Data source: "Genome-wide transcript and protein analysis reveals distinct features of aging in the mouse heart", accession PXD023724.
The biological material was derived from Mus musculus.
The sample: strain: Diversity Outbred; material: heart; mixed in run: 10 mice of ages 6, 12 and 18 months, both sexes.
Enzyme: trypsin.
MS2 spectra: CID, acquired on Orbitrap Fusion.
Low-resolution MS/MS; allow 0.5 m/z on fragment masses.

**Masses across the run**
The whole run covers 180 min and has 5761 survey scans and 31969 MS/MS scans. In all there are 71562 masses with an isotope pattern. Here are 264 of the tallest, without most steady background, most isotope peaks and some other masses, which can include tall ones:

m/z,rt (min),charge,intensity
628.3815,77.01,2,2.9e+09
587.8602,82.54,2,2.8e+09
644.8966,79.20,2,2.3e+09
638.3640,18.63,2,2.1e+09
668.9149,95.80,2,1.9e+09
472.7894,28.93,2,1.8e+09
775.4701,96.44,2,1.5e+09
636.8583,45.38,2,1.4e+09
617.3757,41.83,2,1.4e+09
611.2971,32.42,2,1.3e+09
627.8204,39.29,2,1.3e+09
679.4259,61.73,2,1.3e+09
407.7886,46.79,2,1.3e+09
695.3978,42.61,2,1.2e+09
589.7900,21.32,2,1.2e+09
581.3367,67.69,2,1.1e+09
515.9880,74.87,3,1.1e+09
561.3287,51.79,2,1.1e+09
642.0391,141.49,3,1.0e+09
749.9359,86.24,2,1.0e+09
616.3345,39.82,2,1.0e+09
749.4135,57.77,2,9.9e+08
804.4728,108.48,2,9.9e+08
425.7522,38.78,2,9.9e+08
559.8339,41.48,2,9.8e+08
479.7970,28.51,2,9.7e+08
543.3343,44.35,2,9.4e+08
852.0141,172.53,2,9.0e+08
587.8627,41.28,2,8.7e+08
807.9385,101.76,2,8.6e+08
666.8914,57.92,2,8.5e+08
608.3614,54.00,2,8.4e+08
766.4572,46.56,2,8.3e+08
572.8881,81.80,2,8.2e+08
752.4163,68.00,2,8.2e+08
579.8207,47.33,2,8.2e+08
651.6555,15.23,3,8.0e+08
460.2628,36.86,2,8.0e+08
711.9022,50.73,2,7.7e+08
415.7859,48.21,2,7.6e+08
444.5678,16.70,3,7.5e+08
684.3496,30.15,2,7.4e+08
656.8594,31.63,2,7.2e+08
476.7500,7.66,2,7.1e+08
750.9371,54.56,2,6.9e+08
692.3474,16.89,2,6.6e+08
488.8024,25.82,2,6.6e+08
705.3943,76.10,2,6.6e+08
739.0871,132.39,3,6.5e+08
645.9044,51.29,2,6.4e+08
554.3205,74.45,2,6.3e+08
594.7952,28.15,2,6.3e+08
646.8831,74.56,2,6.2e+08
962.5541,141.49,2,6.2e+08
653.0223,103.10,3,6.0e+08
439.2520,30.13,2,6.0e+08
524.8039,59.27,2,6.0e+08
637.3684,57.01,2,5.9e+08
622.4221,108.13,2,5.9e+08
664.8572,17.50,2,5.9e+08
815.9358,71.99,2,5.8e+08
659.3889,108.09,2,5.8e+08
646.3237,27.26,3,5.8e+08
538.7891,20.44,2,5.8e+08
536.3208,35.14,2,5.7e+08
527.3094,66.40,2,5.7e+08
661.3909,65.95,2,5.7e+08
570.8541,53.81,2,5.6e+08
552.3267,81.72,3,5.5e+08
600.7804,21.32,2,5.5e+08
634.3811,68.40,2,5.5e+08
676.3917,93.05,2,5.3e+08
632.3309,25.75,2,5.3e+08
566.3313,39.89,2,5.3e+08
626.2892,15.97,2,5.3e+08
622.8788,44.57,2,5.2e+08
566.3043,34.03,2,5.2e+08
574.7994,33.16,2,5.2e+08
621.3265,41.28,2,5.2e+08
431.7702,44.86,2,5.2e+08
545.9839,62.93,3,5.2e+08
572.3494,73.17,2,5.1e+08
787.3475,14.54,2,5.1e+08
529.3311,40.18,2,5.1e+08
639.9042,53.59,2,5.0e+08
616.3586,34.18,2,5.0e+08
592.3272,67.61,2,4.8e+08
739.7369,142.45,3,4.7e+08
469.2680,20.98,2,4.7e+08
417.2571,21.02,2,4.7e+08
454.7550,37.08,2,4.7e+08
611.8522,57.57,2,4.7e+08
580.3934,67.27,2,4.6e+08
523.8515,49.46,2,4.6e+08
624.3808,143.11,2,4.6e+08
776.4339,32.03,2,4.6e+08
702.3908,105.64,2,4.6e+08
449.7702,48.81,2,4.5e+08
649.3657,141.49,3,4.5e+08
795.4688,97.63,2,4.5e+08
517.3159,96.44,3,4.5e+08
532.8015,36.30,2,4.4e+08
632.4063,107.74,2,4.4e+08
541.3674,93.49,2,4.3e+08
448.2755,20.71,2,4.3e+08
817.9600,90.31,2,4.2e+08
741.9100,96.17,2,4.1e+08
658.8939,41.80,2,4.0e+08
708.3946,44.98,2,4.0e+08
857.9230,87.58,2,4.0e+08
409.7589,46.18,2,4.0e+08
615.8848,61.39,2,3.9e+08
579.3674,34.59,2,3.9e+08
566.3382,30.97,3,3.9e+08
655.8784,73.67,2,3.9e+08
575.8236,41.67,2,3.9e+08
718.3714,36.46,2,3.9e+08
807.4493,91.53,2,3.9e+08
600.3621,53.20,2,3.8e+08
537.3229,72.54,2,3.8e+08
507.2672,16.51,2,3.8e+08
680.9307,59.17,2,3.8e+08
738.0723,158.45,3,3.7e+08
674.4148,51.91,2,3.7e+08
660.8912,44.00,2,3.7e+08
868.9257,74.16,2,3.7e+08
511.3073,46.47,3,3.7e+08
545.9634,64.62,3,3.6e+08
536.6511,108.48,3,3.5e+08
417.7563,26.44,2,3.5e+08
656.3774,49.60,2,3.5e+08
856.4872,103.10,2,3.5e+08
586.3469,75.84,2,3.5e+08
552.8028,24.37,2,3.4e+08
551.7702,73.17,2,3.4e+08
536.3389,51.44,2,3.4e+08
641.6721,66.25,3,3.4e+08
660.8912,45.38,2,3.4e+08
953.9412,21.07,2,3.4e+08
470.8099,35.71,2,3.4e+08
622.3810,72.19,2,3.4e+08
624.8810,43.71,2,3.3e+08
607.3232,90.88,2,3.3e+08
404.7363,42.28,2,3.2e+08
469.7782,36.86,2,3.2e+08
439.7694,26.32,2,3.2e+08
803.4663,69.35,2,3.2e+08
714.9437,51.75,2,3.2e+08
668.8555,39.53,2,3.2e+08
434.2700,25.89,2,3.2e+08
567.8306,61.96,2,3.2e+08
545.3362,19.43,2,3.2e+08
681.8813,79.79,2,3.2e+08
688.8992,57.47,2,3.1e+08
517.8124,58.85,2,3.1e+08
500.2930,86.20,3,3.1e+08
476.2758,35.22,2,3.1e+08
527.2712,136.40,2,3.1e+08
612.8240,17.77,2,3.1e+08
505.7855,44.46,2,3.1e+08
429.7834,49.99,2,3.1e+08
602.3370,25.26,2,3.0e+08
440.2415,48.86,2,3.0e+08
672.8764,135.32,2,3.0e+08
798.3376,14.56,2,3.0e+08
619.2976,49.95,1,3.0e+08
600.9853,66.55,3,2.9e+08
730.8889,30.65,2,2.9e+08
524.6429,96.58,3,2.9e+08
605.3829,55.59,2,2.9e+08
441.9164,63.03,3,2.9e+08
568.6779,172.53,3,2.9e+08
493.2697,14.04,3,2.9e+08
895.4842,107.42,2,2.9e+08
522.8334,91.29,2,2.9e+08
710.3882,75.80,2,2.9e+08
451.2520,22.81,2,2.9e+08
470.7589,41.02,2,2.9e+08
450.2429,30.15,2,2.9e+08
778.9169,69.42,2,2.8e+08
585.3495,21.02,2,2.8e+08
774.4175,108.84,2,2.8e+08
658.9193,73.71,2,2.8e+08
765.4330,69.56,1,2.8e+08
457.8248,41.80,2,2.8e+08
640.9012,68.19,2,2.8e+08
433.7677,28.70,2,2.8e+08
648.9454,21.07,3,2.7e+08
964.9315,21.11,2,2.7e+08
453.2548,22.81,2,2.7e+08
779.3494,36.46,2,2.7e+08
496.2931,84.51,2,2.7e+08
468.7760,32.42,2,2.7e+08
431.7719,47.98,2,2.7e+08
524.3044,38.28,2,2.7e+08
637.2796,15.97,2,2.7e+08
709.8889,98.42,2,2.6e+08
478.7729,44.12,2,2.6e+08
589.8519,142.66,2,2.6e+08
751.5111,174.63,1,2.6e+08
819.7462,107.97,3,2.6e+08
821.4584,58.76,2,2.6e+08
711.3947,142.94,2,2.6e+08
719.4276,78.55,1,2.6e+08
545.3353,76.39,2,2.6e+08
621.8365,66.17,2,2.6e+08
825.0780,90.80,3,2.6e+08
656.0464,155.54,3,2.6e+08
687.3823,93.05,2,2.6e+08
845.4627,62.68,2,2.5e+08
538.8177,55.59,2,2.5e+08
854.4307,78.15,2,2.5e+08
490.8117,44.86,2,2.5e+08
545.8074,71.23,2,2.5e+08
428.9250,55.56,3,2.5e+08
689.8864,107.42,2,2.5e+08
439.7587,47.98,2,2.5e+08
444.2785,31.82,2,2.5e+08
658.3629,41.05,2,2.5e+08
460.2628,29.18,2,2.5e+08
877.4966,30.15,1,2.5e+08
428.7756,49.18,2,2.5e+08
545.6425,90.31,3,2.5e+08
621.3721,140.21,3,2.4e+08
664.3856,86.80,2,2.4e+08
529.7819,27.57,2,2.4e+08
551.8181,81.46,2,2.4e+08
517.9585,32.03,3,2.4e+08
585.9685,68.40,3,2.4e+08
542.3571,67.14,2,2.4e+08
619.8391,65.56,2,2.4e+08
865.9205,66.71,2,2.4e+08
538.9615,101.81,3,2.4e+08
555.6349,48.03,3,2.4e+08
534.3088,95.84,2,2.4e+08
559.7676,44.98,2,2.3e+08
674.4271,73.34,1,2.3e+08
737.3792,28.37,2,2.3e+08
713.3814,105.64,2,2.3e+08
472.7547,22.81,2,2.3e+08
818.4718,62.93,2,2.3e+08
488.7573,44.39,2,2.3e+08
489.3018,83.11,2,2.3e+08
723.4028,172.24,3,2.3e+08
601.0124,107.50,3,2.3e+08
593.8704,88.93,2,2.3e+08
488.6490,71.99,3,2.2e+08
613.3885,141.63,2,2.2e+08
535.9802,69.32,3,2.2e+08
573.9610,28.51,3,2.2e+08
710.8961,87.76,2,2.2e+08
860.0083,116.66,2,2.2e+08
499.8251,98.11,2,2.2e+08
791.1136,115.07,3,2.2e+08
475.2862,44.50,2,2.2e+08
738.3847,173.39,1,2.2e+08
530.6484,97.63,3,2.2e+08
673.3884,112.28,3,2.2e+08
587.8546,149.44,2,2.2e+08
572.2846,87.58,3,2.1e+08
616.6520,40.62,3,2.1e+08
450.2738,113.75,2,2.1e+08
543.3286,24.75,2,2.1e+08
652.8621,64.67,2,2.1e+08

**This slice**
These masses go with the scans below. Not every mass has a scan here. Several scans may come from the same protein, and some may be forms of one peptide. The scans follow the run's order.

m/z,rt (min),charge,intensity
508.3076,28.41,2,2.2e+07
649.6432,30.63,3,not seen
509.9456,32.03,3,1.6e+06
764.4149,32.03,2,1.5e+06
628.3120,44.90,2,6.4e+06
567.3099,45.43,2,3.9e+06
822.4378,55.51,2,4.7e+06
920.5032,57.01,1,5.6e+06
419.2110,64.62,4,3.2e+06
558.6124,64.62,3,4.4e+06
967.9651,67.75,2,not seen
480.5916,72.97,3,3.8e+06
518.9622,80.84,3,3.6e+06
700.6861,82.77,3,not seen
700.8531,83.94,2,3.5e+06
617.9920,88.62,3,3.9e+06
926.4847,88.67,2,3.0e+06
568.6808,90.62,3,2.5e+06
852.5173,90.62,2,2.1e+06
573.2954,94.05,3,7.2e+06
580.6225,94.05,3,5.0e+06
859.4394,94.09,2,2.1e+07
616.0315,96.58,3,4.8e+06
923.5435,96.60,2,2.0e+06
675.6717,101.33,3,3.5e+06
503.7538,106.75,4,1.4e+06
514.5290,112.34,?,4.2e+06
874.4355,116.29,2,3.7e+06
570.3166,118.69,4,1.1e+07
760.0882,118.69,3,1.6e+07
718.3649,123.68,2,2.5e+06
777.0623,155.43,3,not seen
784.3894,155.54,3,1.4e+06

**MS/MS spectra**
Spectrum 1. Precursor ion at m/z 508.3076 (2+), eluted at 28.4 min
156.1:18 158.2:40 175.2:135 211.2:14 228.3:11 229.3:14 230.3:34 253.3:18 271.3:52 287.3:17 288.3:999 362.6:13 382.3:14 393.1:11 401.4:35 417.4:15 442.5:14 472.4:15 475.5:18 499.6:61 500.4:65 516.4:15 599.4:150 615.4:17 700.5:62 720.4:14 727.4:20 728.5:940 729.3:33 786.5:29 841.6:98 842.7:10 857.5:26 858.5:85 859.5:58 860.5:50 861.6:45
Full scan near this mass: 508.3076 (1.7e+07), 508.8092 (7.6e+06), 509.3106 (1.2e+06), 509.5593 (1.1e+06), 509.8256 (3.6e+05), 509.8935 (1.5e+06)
Top hit: [TMT6plex]-GNVVELR (confidence 0.99)
Ions assigned: 158.2 y1-NH3; 175.2 y1; 271.3 y2-NH3; 288.3 y2; 401.4 b2; 417.4 y3; 500.4 b3; 599.4 b4; 700.5 a5; 728.5 b5; 729.3 b5 iso1; 841.6 b6; 842.7 b6 iso1

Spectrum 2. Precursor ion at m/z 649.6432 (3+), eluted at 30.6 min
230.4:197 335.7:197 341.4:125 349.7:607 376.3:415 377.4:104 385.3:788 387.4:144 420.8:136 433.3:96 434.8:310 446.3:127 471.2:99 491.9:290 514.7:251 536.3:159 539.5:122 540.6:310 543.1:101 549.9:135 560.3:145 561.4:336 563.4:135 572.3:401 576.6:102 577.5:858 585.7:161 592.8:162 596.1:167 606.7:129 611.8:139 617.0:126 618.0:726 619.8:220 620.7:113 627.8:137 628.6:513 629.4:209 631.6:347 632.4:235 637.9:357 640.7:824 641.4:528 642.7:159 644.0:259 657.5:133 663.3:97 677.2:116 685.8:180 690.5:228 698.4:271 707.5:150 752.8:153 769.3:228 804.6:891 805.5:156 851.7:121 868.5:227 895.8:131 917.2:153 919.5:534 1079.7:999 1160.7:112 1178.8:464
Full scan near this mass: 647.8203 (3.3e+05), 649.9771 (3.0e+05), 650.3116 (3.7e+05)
Top hit: [TMT6plex]-C[Carbamidomethyl]GNHAVC[Carbamidomethyl]N[Deamidated]NLPGTFR (confidence 0.90) / [TMT6plex]-C[Carbamidomethyl]GNHAVC[Carbamidomethyl]NN[Deamidated]LPGTFR (confidence 0.05)
Ions assigned, taking the likeliest candidate: 349.7 b4²⁺; 385.3 b5²⁺; 434.8 b6²⁺; 540.6 y9²⁺; 561.4 b3; 563.4 b8-H2O²⁺; 572.3 b8²⁺; 577.5 y5; 644.0 p-H2O³⁺; 685.8 b10²⁺; 690.5 y6; 698.4 b4; 769.3 b5; 804.6 y7; 805.5 y7 iso1; 868.5 b6; 919.5 y8; 1079.7 y9; 1178.8 y10

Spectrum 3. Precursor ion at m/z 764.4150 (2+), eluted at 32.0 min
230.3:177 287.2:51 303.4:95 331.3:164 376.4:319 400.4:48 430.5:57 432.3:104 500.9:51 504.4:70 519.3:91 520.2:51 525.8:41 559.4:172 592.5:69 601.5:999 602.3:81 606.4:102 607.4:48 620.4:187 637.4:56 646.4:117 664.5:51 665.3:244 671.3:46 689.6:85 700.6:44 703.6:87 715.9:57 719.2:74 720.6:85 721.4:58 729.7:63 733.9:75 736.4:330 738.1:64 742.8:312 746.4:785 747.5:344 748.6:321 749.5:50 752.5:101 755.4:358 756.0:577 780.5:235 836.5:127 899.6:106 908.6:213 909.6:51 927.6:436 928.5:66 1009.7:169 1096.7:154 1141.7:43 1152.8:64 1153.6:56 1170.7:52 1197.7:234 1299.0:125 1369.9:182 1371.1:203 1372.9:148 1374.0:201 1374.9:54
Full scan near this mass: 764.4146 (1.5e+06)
Top hit: [TMT6plex]-TTSTC[Carbamidomethyl]FPQK[TMT6plex] (confidence 0.99)
Ions assigned: 303.4 a1; 331.3 b1; 376.4 y1; 432.3 b2; 504.4 y2; 519.3 b3; 592.5 a4; 601.5 y3; 602.3 y3 iso1; 620.4 b4; 748.6 y4; 749.5 y4 iso1; 752.5 a5; 755.4 p-H2O²⁺; 780.5 b5; 908.6 y5; 927.6 b6; 928.5 b6 iso1; 1009.7 y6; 1096.7 y7; 1152.8 b8; 1153.6 b8 iso1; 1197.7 y8

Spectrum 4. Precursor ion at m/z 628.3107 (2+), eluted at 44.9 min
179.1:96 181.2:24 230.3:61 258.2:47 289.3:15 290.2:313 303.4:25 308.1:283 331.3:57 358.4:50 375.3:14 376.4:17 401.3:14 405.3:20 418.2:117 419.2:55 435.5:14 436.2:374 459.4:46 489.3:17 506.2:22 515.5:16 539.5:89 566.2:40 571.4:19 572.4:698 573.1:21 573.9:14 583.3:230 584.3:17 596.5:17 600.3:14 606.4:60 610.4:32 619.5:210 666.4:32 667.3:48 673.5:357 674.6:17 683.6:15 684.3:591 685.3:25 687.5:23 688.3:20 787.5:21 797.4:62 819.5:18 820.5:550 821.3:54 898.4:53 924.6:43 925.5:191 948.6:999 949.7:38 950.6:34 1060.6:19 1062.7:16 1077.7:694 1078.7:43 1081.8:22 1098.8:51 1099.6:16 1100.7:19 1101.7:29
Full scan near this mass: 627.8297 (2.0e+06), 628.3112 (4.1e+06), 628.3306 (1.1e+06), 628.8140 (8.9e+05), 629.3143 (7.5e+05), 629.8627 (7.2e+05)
Top hit: [TMT6plex]-QTITFQEC[Carbamidomethyl] (confidence 0.99)
Ions assigned: 179.1 y1; 290.2 y2-H2O; 308.1 y2; 358.4 b1; 418.2 y3-H2O; 436.2 y3; 459.4 b2; 566.2 y4-NH3; 572.4 b3; 583.3 y4; 584.3 y4 iso1; 619.5 p-H2O²⁺; 666.4 y5-H2O; 667.3 y5-NH3; 673.5 b4; 674.6 b4 iso1; 684.3 y5; 685.3 y5 iso1; 797.4 y6; 820.5 b5; 898.4 y7; 948.6 b6; 949.7 b6 iso1; 1077.7 b7; 1078.7 b7 iso1

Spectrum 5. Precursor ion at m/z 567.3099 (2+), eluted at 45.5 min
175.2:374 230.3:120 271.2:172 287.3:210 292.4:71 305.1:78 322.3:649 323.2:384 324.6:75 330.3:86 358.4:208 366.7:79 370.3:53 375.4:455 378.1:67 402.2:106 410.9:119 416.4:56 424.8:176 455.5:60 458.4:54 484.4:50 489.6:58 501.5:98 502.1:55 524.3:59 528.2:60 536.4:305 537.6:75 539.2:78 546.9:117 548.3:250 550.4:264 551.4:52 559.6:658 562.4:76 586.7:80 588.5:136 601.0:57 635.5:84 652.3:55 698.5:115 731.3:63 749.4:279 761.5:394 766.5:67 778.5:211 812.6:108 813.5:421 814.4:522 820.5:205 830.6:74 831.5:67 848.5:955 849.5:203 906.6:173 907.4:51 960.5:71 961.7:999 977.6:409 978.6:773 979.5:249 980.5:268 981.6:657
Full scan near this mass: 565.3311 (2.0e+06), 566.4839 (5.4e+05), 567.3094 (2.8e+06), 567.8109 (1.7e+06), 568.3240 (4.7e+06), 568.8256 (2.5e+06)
Top hit: unknown

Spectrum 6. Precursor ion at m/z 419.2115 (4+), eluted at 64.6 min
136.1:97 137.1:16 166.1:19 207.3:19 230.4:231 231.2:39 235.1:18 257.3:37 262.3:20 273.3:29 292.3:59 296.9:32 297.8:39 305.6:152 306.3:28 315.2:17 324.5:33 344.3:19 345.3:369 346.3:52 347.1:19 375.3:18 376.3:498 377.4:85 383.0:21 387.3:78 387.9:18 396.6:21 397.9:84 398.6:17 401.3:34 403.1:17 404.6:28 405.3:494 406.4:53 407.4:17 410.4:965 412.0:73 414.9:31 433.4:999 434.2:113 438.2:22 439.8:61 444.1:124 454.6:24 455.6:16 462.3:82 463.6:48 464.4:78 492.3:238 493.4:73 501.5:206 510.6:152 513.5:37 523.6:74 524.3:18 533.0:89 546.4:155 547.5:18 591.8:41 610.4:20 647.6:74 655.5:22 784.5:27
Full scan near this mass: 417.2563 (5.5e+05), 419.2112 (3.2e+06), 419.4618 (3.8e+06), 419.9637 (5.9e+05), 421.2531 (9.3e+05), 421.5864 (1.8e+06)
Top hit: [TMT6plex]-DFYELEPHK[TMT6plex] with a calcium ion in place of two protons (+37.947 Da) (unlocalised) (confidence 0.90)
Ions assigned: 136.1 imm(Y); 345.3 b1; 376.3 y1; 377.4 y1 iso1; 444.1 y8³⁺; 464.4 a2; 492.3 b2; 493.4 b2 iso1; 501.5 y6-H2O²⁺; 510.6 y6²⁺; 513.5 y2; 533.0 b6²⁺; 591.8 y7²⁺; 655.5 b3; 784.5 b4

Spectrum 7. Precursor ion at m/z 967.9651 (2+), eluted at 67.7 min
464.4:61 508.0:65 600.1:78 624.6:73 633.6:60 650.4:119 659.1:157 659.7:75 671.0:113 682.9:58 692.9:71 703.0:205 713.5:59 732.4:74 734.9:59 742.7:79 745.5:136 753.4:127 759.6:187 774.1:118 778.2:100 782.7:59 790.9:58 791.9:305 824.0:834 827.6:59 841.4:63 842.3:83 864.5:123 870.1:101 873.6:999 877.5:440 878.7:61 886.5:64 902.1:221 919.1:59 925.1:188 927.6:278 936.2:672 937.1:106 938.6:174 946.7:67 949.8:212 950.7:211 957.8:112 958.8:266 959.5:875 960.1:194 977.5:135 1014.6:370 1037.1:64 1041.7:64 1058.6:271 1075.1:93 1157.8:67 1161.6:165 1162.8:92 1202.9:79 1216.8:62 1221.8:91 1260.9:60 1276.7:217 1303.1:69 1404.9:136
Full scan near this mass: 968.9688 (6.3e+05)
Top hit: [TMT6plex]-AYWQVHM[Oxidation]DQLEVGN (confidence 0.99)
Ions assigned: 464.4 b2; 650.4 b3; 703.0 b9²⁺; 759.6 b10²⁺; 824.0 b11²⁺; 873.6 b12²⁺; 877.5 b5; 878.7 b5 iso1; 902.1 b13²⁺; 959.5 p-H2O²⁺; 1014.6 b6; 1058.6 y9; 1161.6 b7; 1162.8 b7 iso1; 1276.7 b8

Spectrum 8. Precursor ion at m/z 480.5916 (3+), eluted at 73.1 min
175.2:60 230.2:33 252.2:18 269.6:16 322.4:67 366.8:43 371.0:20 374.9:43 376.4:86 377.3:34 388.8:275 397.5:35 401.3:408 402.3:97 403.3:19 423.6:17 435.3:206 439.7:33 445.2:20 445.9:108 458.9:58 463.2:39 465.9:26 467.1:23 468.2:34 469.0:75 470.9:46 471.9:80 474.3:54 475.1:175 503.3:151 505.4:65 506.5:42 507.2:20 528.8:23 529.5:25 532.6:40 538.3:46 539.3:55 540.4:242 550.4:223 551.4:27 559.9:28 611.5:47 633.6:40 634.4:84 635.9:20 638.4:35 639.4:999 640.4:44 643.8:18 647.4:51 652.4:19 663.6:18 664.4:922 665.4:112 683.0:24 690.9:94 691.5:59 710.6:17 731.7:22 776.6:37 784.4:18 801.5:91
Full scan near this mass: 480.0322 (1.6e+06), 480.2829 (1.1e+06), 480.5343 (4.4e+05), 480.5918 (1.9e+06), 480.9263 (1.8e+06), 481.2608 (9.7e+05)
Top hit: [TMT6plex]-FYVHNDIFR (confidence 0.99)
Ions assigned: 175.2 y1; 322.4 y2; 388.8 b4²⁺; 401.3 y6²⁺; 435.3 y3; 445.9 b5²⁺; 503.3 b6²⁺; 540.4 b2; 550.4 y4; 551.4 y4 iso1; 559.9 b7²⁺; 611.5 a3; 633.6 b8²⁺; 639.4 b3; 640.4 b3 iso1; 664.4 y5; 665.4 y5 iso1; 776.6 b4; 801.5 y6

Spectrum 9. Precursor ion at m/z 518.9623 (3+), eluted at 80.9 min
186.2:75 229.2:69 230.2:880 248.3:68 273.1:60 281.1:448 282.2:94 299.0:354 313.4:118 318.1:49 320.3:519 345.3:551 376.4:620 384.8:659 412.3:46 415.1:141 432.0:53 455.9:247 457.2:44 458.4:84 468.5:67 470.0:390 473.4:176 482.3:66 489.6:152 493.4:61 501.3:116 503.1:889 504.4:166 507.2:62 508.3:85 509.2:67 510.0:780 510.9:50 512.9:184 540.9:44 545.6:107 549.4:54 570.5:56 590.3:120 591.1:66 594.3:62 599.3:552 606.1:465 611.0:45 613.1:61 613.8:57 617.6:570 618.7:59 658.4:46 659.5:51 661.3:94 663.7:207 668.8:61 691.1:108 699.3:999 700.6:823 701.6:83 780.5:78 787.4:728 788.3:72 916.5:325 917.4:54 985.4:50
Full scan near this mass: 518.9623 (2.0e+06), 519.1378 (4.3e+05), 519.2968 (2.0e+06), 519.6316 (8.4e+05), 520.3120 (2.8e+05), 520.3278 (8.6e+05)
Top hit: [TMT6plex]-DLSLEEIQK[TMT6plex] and a sodium ion in place of a proton (+21.982 Da), position not fixed by the fragments (confidence 0.90)
Ions assigned: 345.3 b1; 376.4 y1; 384.8 y4²⁺; 458.4 b2; 470.0 b6²⁺; 545.6 b3; 549.4 y7²⁺; 590.3 b8²⁺; 606.1 y8²⁺; 617.6 y3; 618.7 y3 iso1; 658.4 b4; 787.4 b5; 788.3 b5 iso1

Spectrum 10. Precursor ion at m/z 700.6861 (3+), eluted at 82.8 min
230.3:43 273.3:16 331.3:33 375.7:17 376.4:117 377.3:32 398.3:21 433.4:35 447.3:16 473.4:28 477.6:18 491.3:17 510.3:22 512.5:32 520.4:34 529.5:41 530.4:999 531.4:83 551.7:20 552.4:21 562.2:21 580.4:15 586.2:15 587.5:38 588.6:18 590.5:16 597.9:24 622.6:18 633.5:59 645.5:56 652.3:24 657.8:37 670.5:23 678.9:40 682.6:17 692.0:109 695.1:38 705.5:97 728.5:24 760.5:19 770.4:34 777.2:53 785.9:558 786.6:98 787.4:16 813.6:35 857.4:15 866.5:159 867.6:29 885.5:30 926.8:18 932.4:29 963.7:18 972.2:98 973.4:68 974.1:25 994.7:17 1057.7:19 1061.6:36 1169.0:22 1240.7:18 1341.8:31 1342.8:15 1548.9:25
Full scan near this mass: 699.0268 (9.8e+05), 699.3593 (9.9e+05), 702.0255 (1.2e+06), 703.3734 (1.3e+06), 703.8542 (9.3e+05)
Top hit: [TMT6plex]-TC[Carbamidomethyl]VDINEC[Carbamidomethyl]VLDPGK[TMT6plex] plus a sodium ion in place of a proton (+21.982 Da), site not determined (confidence 0.90)
Ions assigned: 331.3 b1; 376.4 y1; 377.3 y1 iso1; 433.4 y2; 473.4 b2-H2O; 491.3 b2; 530.4 y3; 531.4 y3 iso1; 645.5 y4; 705.5 b4; 728.5 b10²⁺; 785.9 b11²⁺; 885.5 y13²⁺

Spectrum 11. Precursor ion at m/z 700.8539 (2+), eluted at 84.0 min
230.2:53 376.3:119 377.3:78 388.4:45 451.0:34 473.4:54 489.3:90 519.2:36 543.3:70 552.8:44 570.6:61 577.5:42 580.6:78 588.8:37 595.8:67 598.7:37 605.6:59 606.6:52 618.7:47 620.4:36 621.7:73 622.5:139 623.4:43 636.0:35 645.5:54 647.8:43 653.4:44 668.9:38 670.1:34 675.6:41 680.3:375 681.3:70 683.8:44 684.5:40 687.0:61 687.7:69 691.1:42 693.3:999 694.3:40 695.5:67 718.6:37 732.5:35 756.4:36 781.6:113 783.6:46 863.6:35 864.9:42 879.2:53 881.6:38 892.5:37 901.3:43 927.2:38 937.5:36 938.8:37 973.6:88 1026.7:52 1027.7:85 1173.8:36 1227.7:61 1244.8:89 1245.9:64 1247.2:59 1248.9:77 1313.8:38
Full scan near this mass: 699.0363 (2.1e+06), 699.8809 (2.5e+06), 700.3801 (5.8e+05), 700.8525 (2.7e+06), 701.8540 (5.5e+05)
Top hit: no confident match

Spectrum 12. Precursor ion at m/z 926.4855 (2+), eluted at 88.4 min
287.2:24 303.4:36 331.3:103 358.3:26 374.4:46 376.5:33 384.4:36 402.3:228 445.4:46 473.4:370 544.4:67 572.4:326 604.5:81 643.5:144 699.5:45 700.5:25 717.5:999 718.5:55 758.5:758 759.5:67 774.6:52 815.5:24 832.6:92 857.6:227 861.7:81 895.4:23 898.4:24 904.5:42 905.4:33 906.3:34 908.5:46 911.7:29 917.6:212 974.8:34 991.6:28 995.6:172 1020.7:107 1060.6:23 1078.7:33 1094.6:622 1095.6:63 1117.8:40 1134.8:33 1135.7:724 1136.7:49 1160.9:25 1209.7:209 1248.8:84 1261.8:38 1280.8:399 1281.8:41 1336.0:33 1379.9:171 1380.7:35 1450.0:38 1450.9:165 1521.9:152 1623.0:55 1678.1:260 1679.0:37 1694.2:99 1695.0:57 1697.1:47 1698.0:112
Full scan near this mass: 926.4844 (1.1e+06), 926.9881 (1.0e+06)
Top hit: [TMT6plex]-TAAVADVYDISNIDR (confidence 0.99)
Ions assigned: 303.4 a1; 331.3 b1; 374.4 a2; 384.4 b2-H2O; 402.3 b2; 445.4 a3; 473.4 b3; 544.4 a4; 572.4 b4; 604.5 y5; 643.5 b5; 699.5 y6-H2O; 717.5 y6; 718.5 y6 iso1; 758.5 b6; 759.5 b6 iso1; 815.5 y7-NH3; 832.6 y7; 857.6 b7; 917.6 p-H2O²⁺; 995.6 y8; 1020.7 b8; 1094.6 y9; 1095.6 y9 iso1; 1117.8 b9-H2O; 1135.7 b9; 1136.7 b9 iso1; 1209.7 y10; 1248.8 b10; 1280.8 y11; 1281.8 y11 iso1; 1379.9 y12; 1380.7 y12 iso1; 1450.0 b12; 1450.9 y13; 1521.9 y14; 1678.1 b14; 1679.0 b14 iso1

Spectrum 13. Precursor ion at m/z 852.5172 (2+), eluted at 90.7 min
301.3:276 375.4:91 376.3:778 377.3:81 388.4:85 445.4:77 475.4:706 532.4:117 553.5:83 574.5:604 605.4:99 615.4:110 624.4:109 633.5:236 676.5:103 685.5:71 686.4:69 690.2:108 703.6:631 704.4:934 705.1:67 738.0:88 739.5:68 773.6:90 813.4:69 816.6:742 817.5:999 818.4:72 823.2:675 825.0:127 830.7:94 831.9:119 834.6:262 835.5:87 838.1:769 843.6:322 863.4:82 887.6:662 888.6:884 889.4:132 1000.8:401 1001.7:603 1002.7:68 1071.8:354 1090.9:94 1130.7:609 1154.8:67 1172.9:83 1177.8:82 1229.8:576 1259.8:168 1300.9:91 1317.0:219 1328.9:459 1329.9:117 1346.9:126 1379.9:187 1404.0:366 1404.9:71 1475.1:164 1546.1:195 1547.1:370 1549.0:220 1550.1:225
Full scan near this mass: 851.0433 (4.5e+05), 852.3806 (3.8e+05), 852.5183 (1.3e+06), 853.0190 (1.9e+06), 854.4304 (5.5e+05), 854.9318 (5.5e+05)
Top hit: [TMT6plex]-ASGSTALAIEVVK[TMT6plex] (confidence 0.99)
Ions assigned: 301.3 b1; 376.3 y1; 377.3 y1 iso1; 388.4 b2; 445.4 b3; 475.4 y2; 532.4 b4; 574.5 y3; 605.4 a5; 615.4 b5-H2O; 633.5 b5; 676.5 a6; 685.5 y4-H2O; 703.6 y4; 704.4 b6; 816.6 y5; 817.5 b7; 818.4 b7 iso1; 843.6 p-H2O²⁺; 887.6 y6; 888.6 b8; 889.4 b8 iso1; 1000.8 y7; 1001.7 b9; 1002.7 b9 iso1; 1071.8 y8; 1130.7 b10; 1154.8 y9-H2O; 1172.9 y9; 1229.8 b11; 1259.8 y10; 1317.0 y11; 1328.9 b12; 1329.9 b12 iso1; 1404.0 y12; 1404.9 y12 iso1

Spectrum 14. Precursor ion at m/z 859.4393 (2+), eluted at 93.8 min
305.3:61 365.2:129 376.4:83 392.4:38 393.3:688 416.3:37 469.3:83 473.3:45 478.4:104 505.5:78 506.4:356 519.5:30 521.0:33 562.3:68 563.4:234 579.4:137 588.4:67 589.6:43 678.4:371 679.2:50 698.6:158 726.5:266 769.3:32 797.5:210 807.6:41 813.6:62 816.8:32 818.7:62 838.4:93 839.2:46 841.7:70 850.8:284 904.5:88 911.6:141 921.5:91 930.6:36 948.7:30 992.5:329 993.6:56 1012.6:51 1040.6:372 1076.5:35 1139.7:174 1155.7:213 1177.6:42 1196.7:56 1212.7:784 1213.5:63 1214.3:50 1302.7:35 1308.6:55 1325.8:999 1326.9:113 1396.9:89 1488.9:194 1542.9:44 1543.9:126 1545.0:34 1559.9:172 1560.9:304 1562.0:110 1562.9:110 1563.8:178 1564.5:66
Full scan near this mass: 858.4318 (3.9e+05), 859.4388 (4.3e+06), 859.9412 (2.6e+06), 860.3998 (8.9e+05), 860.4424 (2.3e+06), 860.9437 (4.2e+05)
Top hit: [TMT6plex]-YLGYANEVGEAFR (confidence 0.99)
Ions assigned: 305.3 y2-NH3; 365.2 a1; 393.3 y3 or b1; 478.4 a2; 506.4 b2; 562.3 y5-NH3; 563.4 b3; 579.4 y5; 678.4 y6; 679.2 y6 iso1; 698.6 a4; 726.5 b4; 797.5 b5; 807.6 y7; 850.8 p-H2O²⁺; 904.5 y8-NH3; 911.6 b6; 921.5 y8; 992.5 y9; 993.6 y9 iso1; 1012.6 a7; 1040.6 b7; 1139.7 b8; 1155.7 y10; 1196.7 b9; 1212.7 y11; 1213.5 y11 iso1; 1325.8 y12; 1326.9 y12 iso1; 1396.9 b11; 1543.9 b12; 1545.0 b12 iso1

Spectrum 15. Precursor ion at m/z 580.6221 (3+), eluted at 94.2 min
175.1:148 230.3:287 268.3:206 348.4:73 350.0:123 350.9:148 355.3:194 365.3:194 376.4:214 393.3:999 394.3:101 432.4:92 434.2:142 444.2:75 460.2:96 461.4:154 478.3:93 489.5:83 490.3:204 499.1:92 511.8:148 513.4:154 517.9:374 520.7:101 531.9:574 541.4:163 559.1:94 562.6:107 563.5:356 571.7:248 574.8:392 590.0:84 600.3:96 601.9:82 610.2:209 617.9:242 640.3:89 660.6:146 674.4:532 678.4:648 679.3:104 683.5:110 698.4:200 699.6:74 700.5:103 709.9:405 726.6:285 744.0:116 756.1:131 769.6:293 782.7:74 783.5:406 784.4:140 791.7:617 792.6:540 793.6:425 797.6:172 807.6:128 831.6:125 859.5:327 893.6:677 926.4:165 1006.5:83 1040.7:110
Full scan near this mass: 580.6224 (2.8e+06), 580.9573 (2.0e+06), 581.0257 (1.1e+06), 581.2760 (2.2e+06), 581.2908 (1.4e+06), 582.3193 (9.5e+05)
Top hit: unassigned

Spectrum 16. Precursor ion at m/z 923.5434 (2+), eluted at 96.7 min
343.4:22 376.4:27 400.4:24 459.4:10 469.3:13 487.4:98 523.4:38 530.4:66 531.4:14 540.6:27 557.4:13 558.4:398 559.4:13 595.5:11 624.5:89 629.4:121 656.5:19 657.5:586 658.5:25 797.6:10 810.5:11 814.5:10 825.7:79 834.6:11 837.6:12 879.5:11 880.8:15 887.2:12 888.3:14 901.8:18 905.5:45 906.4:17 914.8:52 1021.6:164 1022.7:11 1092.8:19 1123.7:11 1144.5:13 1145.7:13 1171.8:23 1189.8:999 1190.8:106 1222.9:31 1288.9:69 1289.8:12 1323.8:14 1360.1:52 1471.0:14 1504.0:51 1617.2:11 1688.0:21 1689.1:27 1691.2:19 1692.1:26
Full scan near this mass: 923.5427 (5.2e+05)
Top hit: [TMT6plex]-LGSAVPAPSNVTFK[TMT6plex] (confidence 0.99)
Ions assigned: 343.4 b1; 376.4 y1; 400.4 b2; 487.4 b3; 523.4 y2; 530.4 a4; 540.6 b4-H2O; 558.4 b4; 559.4 b4 iso1; 624.5 y3; 629.4 a5; 657.5 b5; 658.5 b5 iso1; 825.7 b7; 837.6 y5; 914.8 p-H2O²⁺; 1021.6 y7; 1022.7 y7 iso1; 1171.8 y9-H2O; 1189.8 y9; 1190.8 y9 iso1; 1222.9 b11; 1288.9 y10; 1289.8 y10 iso1; 1323.8 b12; 1360.1 y11; 1504.0 y13

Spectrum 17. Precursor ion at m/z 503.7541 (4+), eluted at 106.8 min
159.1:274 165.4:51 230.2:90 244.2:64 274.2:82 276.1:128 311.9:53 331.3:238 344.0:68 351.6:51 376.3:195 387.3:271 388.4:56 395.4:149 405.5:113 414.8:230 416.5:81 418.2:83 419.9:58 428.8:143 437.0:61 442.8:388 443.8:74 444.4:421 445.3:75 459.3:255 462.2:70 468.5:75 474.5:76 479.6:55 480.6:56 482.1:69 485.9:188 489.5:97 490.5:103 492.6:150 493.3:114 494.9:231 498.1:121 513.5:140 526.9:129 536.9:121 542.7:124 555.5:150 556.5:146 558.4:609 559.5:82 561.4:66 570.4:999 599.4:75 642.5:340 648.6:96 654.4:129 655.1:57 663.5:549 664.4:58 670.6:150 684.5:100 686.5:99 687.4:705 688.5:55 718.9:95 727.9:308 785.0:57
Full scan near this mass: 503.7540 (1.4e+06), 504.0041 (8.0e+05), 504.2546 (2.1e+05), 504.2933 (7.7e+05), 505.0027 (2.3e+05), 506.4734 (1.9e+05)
Top hit: unknown

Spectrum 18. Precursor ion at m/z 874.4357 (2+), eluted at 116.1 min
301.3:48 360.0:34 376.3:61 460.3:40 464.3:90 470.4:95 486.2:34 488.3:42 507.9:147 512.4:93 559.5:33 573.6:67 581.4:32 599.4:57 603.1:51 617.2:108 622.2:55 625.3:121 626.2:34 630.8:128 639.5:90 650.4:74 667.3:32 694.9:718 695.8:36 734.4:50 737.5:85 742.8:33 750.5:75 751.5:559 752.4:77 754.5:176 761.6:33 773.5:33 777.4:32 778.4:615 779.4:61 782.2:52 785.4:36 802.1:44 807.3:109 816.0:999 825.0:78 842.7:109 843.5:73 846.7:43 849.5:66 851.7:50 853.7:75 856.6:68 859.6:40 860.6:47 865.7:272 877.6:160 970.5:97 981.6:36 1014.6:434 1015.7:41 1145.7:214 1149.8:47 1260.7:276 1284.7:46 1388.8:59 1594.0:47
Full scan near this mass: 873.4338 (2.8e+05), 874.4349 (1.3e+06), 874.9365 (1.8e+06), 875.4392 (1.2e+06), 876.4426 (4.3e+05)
Against scan 7, the neutral mass is about 187.06 Da lighter. Shared peaks include scan 7's b2, b3, b5 and b6.
Top hit: [TMT6plex]-AYWQVHMDQLEV (confidence 0.99)
Ions assigned: 301.3 b1; 464.3 b2; 470.4 y4-H2O; 488.3 y4; 507.9 b6²⁺; 630.8 b8²⁺; 650.4 b3; 694.9 b9²⁺; 734.4 y6; 750.5 a4; 751.5 b10²⁺; 761.6 b4-NH3; 778.4 b4; 779.4 b4 iso1; 816.0 b11²⁺; 849.5 a5; 859.6 b5-H2O; 860.6 b5-NH3; 865.7 p-H2O²⁺; 877.6 b5; 970.5 y8; 1014.6 b6; 1015.7 b6 iso1; 1145.7 b7; 1260.7 b8; 1284.7 y10; 1388.8 b9

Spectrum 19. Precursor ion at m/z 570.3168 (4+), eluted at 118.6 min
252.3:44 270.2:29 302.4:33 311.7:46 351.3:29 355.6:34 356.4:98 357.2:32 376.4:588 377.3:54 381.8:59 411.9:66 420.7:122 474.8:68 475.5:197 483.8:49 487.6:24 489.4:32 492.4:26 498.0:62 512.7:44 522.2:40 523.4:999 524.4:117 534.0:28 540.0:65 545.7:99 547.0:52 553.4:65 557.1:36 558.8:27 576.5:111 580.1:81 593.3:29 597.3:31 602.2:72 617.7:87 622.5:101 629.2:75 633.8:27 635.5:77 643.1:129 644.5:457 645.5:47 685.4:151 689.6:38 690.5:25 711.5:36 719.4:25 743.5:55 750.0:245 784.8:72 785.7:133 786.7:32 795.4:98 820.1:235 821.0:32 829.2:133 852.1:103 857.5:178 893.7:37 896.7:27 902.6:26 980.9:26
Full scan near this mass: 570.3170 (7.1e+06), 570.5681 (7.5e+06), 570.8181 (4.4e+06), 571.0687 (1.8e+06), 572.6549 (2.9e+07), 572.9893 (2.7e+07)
Top hit: [TMT6plex]-VSLDVNHFAPEELTVK[TMT6plex] plus a sodium ion in place of a proton (+21.982 Da), site not determined (confidence 0.90)
Ions assigned: 376.4 y1; 377.3 y1 iso1; 475.5 y2; 576.5 y3; 643.1 y9²⁺; 644.5 b4; 645.5 b4 iso1; 689.6 y4; 743.5 b5; 795.4 b12²⁺; 852.1 b13²⁺; 857.5 b6; 902.6 b14²⁺

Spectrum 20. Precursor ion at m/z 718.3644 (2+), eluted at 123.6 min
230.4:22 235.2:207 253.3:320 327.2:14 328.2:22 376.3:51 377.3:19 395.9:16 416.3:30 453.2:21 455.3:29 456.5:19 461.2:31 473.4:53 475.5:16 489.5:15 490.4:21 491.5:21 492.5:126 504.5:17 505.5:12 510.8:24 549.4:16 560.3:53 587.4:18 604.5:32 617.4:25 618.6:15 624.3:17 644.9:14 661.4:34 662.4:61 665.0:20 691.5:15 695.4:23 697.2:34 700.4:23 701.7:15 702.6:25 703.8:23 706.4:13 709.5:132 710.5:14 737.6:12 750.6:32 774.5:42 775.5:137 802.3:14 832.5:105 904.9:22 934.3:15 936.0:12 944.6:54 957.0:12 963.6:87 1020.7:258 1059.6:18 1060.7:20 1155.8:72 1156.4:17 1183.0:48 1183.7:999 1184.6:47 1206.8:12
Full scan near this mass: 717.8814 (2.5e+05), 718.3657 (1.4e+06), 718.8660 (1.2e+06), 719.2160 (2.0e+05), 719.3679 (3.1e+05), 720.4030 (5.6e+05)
Top hit: [TMT6plex]-FDGILGMGYPH (confidence 0.99)
Ions assigned: 235.2 y2-H2O; 253.3 y2; 416.3 y3; 455.3 y4-H2O; 473.4 y4; 492.5 b2; 604.5 y5; 661.4 y6; 662.4 b4; 709.5 p-H2O²⁺; 774.5 y7; 775.5 b5; 832.5 b6; 944.6 y9; 963.6 b7; 1020.7 b8; 1155.8 a9; 1183.7 b9; 1184.6 b9 iso1

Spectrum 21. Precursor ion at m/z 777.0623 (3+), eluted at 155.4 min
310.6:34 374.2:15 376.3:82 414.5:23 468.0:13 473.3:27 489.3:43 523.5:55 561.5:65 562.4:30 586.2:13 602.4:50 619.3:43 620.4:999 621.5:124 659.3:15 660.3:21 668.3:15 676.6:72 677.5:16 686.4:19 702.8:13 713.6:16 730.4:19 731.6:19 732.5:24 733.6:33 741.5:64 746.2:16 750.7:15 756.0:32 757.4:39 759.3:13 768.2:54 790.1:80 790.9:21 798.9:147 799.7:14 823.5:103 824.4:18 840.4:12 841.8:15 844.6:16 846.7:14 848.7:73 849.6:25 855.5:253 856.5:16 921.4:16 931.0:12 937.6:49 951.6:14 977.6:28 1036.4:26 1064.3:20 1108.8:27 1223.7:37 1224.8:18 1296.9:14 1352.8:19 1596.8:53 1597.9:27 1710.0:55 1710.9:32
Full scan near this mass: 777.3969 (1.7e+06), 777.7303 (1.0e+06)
Top hit: [TMT6plex]-ALFDFNGNDEEDLPFK[TMT6plex] (confidence 0.99)
Ions assigned: 376.3 y1; 414.5 b2; 489.3 y6²⁺; 523.5 y2; 561.5 b3; 562.4 b3 iso1; 620.4 y3; 621.5 y3 iso1; 676.6 b4; 677.5 b4 iso1; 732.5 b11-H2O²⁺; 733.6 y4; 741.5 b11²⁺; 790.1 b12-H2O²⁺; 798.9 b12²⁺; 823.5 b5; 824.4 b5 iso1; 848.7 y5; 849.6 y5 iso1; 855.5 b13²⁺; 937.6 b6; 1108.8 b8; 1223.7 b9; 1224.8 b9 iso1; 1596.8 b12; 1597.9 b12 iso1; 1710.0 b13; 1710.9 b13 iso1

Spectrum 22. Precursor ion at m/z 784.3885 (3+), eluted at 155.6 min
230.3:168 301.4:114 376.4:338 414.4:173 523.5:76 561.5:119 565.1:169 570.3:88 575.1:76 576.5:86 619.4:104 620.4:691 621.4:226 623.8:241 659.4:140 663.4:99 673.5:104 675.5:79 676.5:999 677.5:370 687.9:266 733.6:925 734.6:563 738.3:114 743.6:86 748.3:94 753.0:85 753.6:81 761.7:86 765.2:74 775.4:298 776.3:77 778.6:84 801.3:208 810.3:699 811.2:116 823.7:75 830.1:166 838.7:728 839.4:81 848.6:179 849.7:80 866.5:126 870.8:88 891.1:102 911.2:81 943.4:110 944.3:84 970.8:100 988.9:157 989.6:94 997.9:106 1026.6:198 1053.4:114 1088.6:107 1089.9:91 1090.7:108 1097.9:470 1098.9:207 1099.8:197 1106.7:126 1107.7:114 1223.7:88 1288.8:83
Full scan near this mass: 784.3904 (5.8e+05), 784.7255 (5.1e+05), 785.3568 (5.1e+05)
Compared with scan 21, this peptide measures about 21.98 Da heavier. The peaks in common include that scan's b3, b4, b5, y1, y2, y3, y4 and y5. Shifted by that mass, divided by the ion's charge: scan 21's b12²⁺ to 810.3, b13²⁺ to 866.5.
Top hit: [TMT6plex]-ALFDFNGNDEEDLPFK[TMT6plex], carrying a sodium ion in place of a proton (+21.982 Da) at an undetermined site (confidence 0.90)
Ions assigned: 376.4 y1; 414.4 b2; 523.5 y2; 561.5 b3; 620.4 y3; 621.4 y3 iso1; 676.5 b4; 677.5 b4 iso1; 687.9 b10²⁺; 733.6 y4; 734.6 y4 iso1; 743.6 b11-H2O²⁺; 765.2 y11²⁺; 778.6 p-H2O³⁺; 810.3 b12²⁺; 823.7 b5; 838.7 y12²⁺; 848.6 y5; 849.7 y5 iso1; 866.5 b13²⁺; 1106.7 y7

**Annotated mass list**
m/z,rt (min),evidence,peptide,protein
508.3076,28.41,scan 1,[TMT6plex]-GNVVELR,G3bp1 (or a close relative)
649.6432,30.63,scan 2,[TMT6plex]-C[Carbamidomethyl]GNHAVC[Carbamidomethyl]N[Deamidated]NLPGTFR (site uncertain),Nid1
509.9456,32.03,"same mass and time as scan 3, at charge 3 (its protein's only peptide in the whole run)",[TMT6plex]-TTSTC[Carbamidomethyl]FPQK[TMT6plex],Ppp1r3a (rests on one peptide)
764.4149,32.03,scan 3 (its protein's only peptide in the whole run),[TMT6plex]-TTSTC[Carbamidomethyl]FPQK[TMT6plex],Ppp1r3a (rests on one peptide)
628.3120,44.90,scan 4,[TMT6plex]-QTITFQEC[Carbamidomethyl],Nid1
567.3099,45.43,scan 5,unlabelled,-
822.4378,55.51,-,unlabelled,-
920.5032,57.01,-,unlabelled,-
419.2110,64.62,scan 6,[TMT6plex]-DFYELEPHK[TMT6plex] with a calcium ion in place of two protons (+37.947 Da); the site is not settled,Pygm
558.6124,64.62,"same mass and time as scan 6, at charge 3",[TMT6plex]-DFYELEPHK[TMT6plex] with a calcium ion in place of two protons (+37.947 Da) (unlocalised),Pygm
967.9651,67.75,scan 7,[TMT6plex]-AYWQVHM[Oxidation]DQLEVGN,Ctsd
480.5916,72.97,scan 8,[TMT6plex]-FYVHNDIFR,G3bp1
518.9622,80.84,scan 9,"[TMT6plex]-DLSLEEIQK[TMT6plex], carrying a sodium ion in place of a proton (+21.982 Da) at an undetermined site",Stmn1 (or a close relative)
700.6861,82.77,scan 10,"[TMT6plex]-TC[Carbamidomethyl]VDINEC[Carbamidomethyl]VLDPGK[TMT6plex] plus a sodium ion in place of a proton (+21.982 Da), site not determined",Fbn1
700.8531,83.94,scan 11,unlabelled,-
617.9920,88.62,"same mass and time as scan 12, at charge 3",[TMT6plex]-TAAVADVYDISNIDR,Ckmt2
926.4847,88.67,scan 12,[TMT6plex]-TAAVADVYDISNIDR,Ckmt2
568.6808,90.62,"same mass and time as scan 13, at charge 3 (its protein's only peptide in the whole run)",[TMT6plex]-ASGSTALAIEVVK[TMT6plex],Ptcd3 (rests on one peptide)
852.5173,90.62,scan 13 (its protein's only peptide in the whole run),[TMT6plex]-ASGSTALAIEVVK[TMT6plex],Ptcd3 (rests on one peptide)
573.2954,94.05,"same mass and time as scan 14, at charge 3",[TMT6plex]-YLGYANEVGEAFR,Mtfp1
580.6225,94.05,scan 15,unlabelled,-
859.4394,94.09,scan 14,[TMT6plex]-YLGYANEVGEAFR,Mtfp1
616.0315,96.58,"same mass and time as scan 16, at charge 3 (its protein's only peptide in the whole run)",[TMT6plex]-LGSAVPAPSNVTFK[TMT6plex],Prob1 (rests on one peptide)
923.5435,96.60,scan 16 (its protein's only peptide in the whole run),[TMT6plex]-LGSAVPAPSNVTFK[TMT6plex],Prob1 (rests on one peptide)
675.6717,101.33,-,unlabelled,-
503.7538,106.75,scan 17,unlabelled,-
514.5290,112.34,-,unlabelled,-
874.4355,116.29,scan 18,[TMT6plex]-AYWQVHMDQLEV,Ctsd
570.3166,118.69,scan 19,[TMT6plex]-VSLDVNHFAPEELTVK[TMT6plex] with a sodium ion in place of a proton (+21.982 Da) (unlocalised),Hspb1
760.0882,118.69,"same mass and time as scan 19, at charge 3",[TMT6plex]-VSLDVNHFAPEELTVK[TMT6plex] with a sodium ion in place of a proton (+21.982 Da) (unlocalised),Hspb1
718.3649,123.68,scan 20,[TMT6plex]-FDGILGMGYPH,Ctsd
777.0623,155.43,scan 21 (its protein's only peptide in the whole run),[TMT6plex]-ALFDFNGNDEEDLPFK[TMT6plex],Crk (rests on one peptide)
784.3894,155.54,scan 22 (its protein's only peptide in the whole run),"[TMT6plex]-ALFDFNGNDEEDLPFK[TMT6plex] and a sodium ion in place of a proton (+21.982 Da), position not fixed by the fragments",Crk (rests on one peptide)

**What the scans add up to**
- Scans 1 and 8: 2 peptides of Ras GTPase-activating protein-binding protein 1 (G3bp1, P97855). These scans cover residues 124-132 and 362-368 of its 465 residues. 1 of the peptides could also come from a close relative.
- Scans 2 and 4: 2 peptides of Nidogen-1 (Nid1, P10493). These scans cover residues 609-616 and 719-733 of its 1245 residues.
- Scans 7, 18 and 20: 3 peptides of Cathepsin D (Ctsd, P18242). These scans cover residues 193-203 and 266-279 of its 410 residues.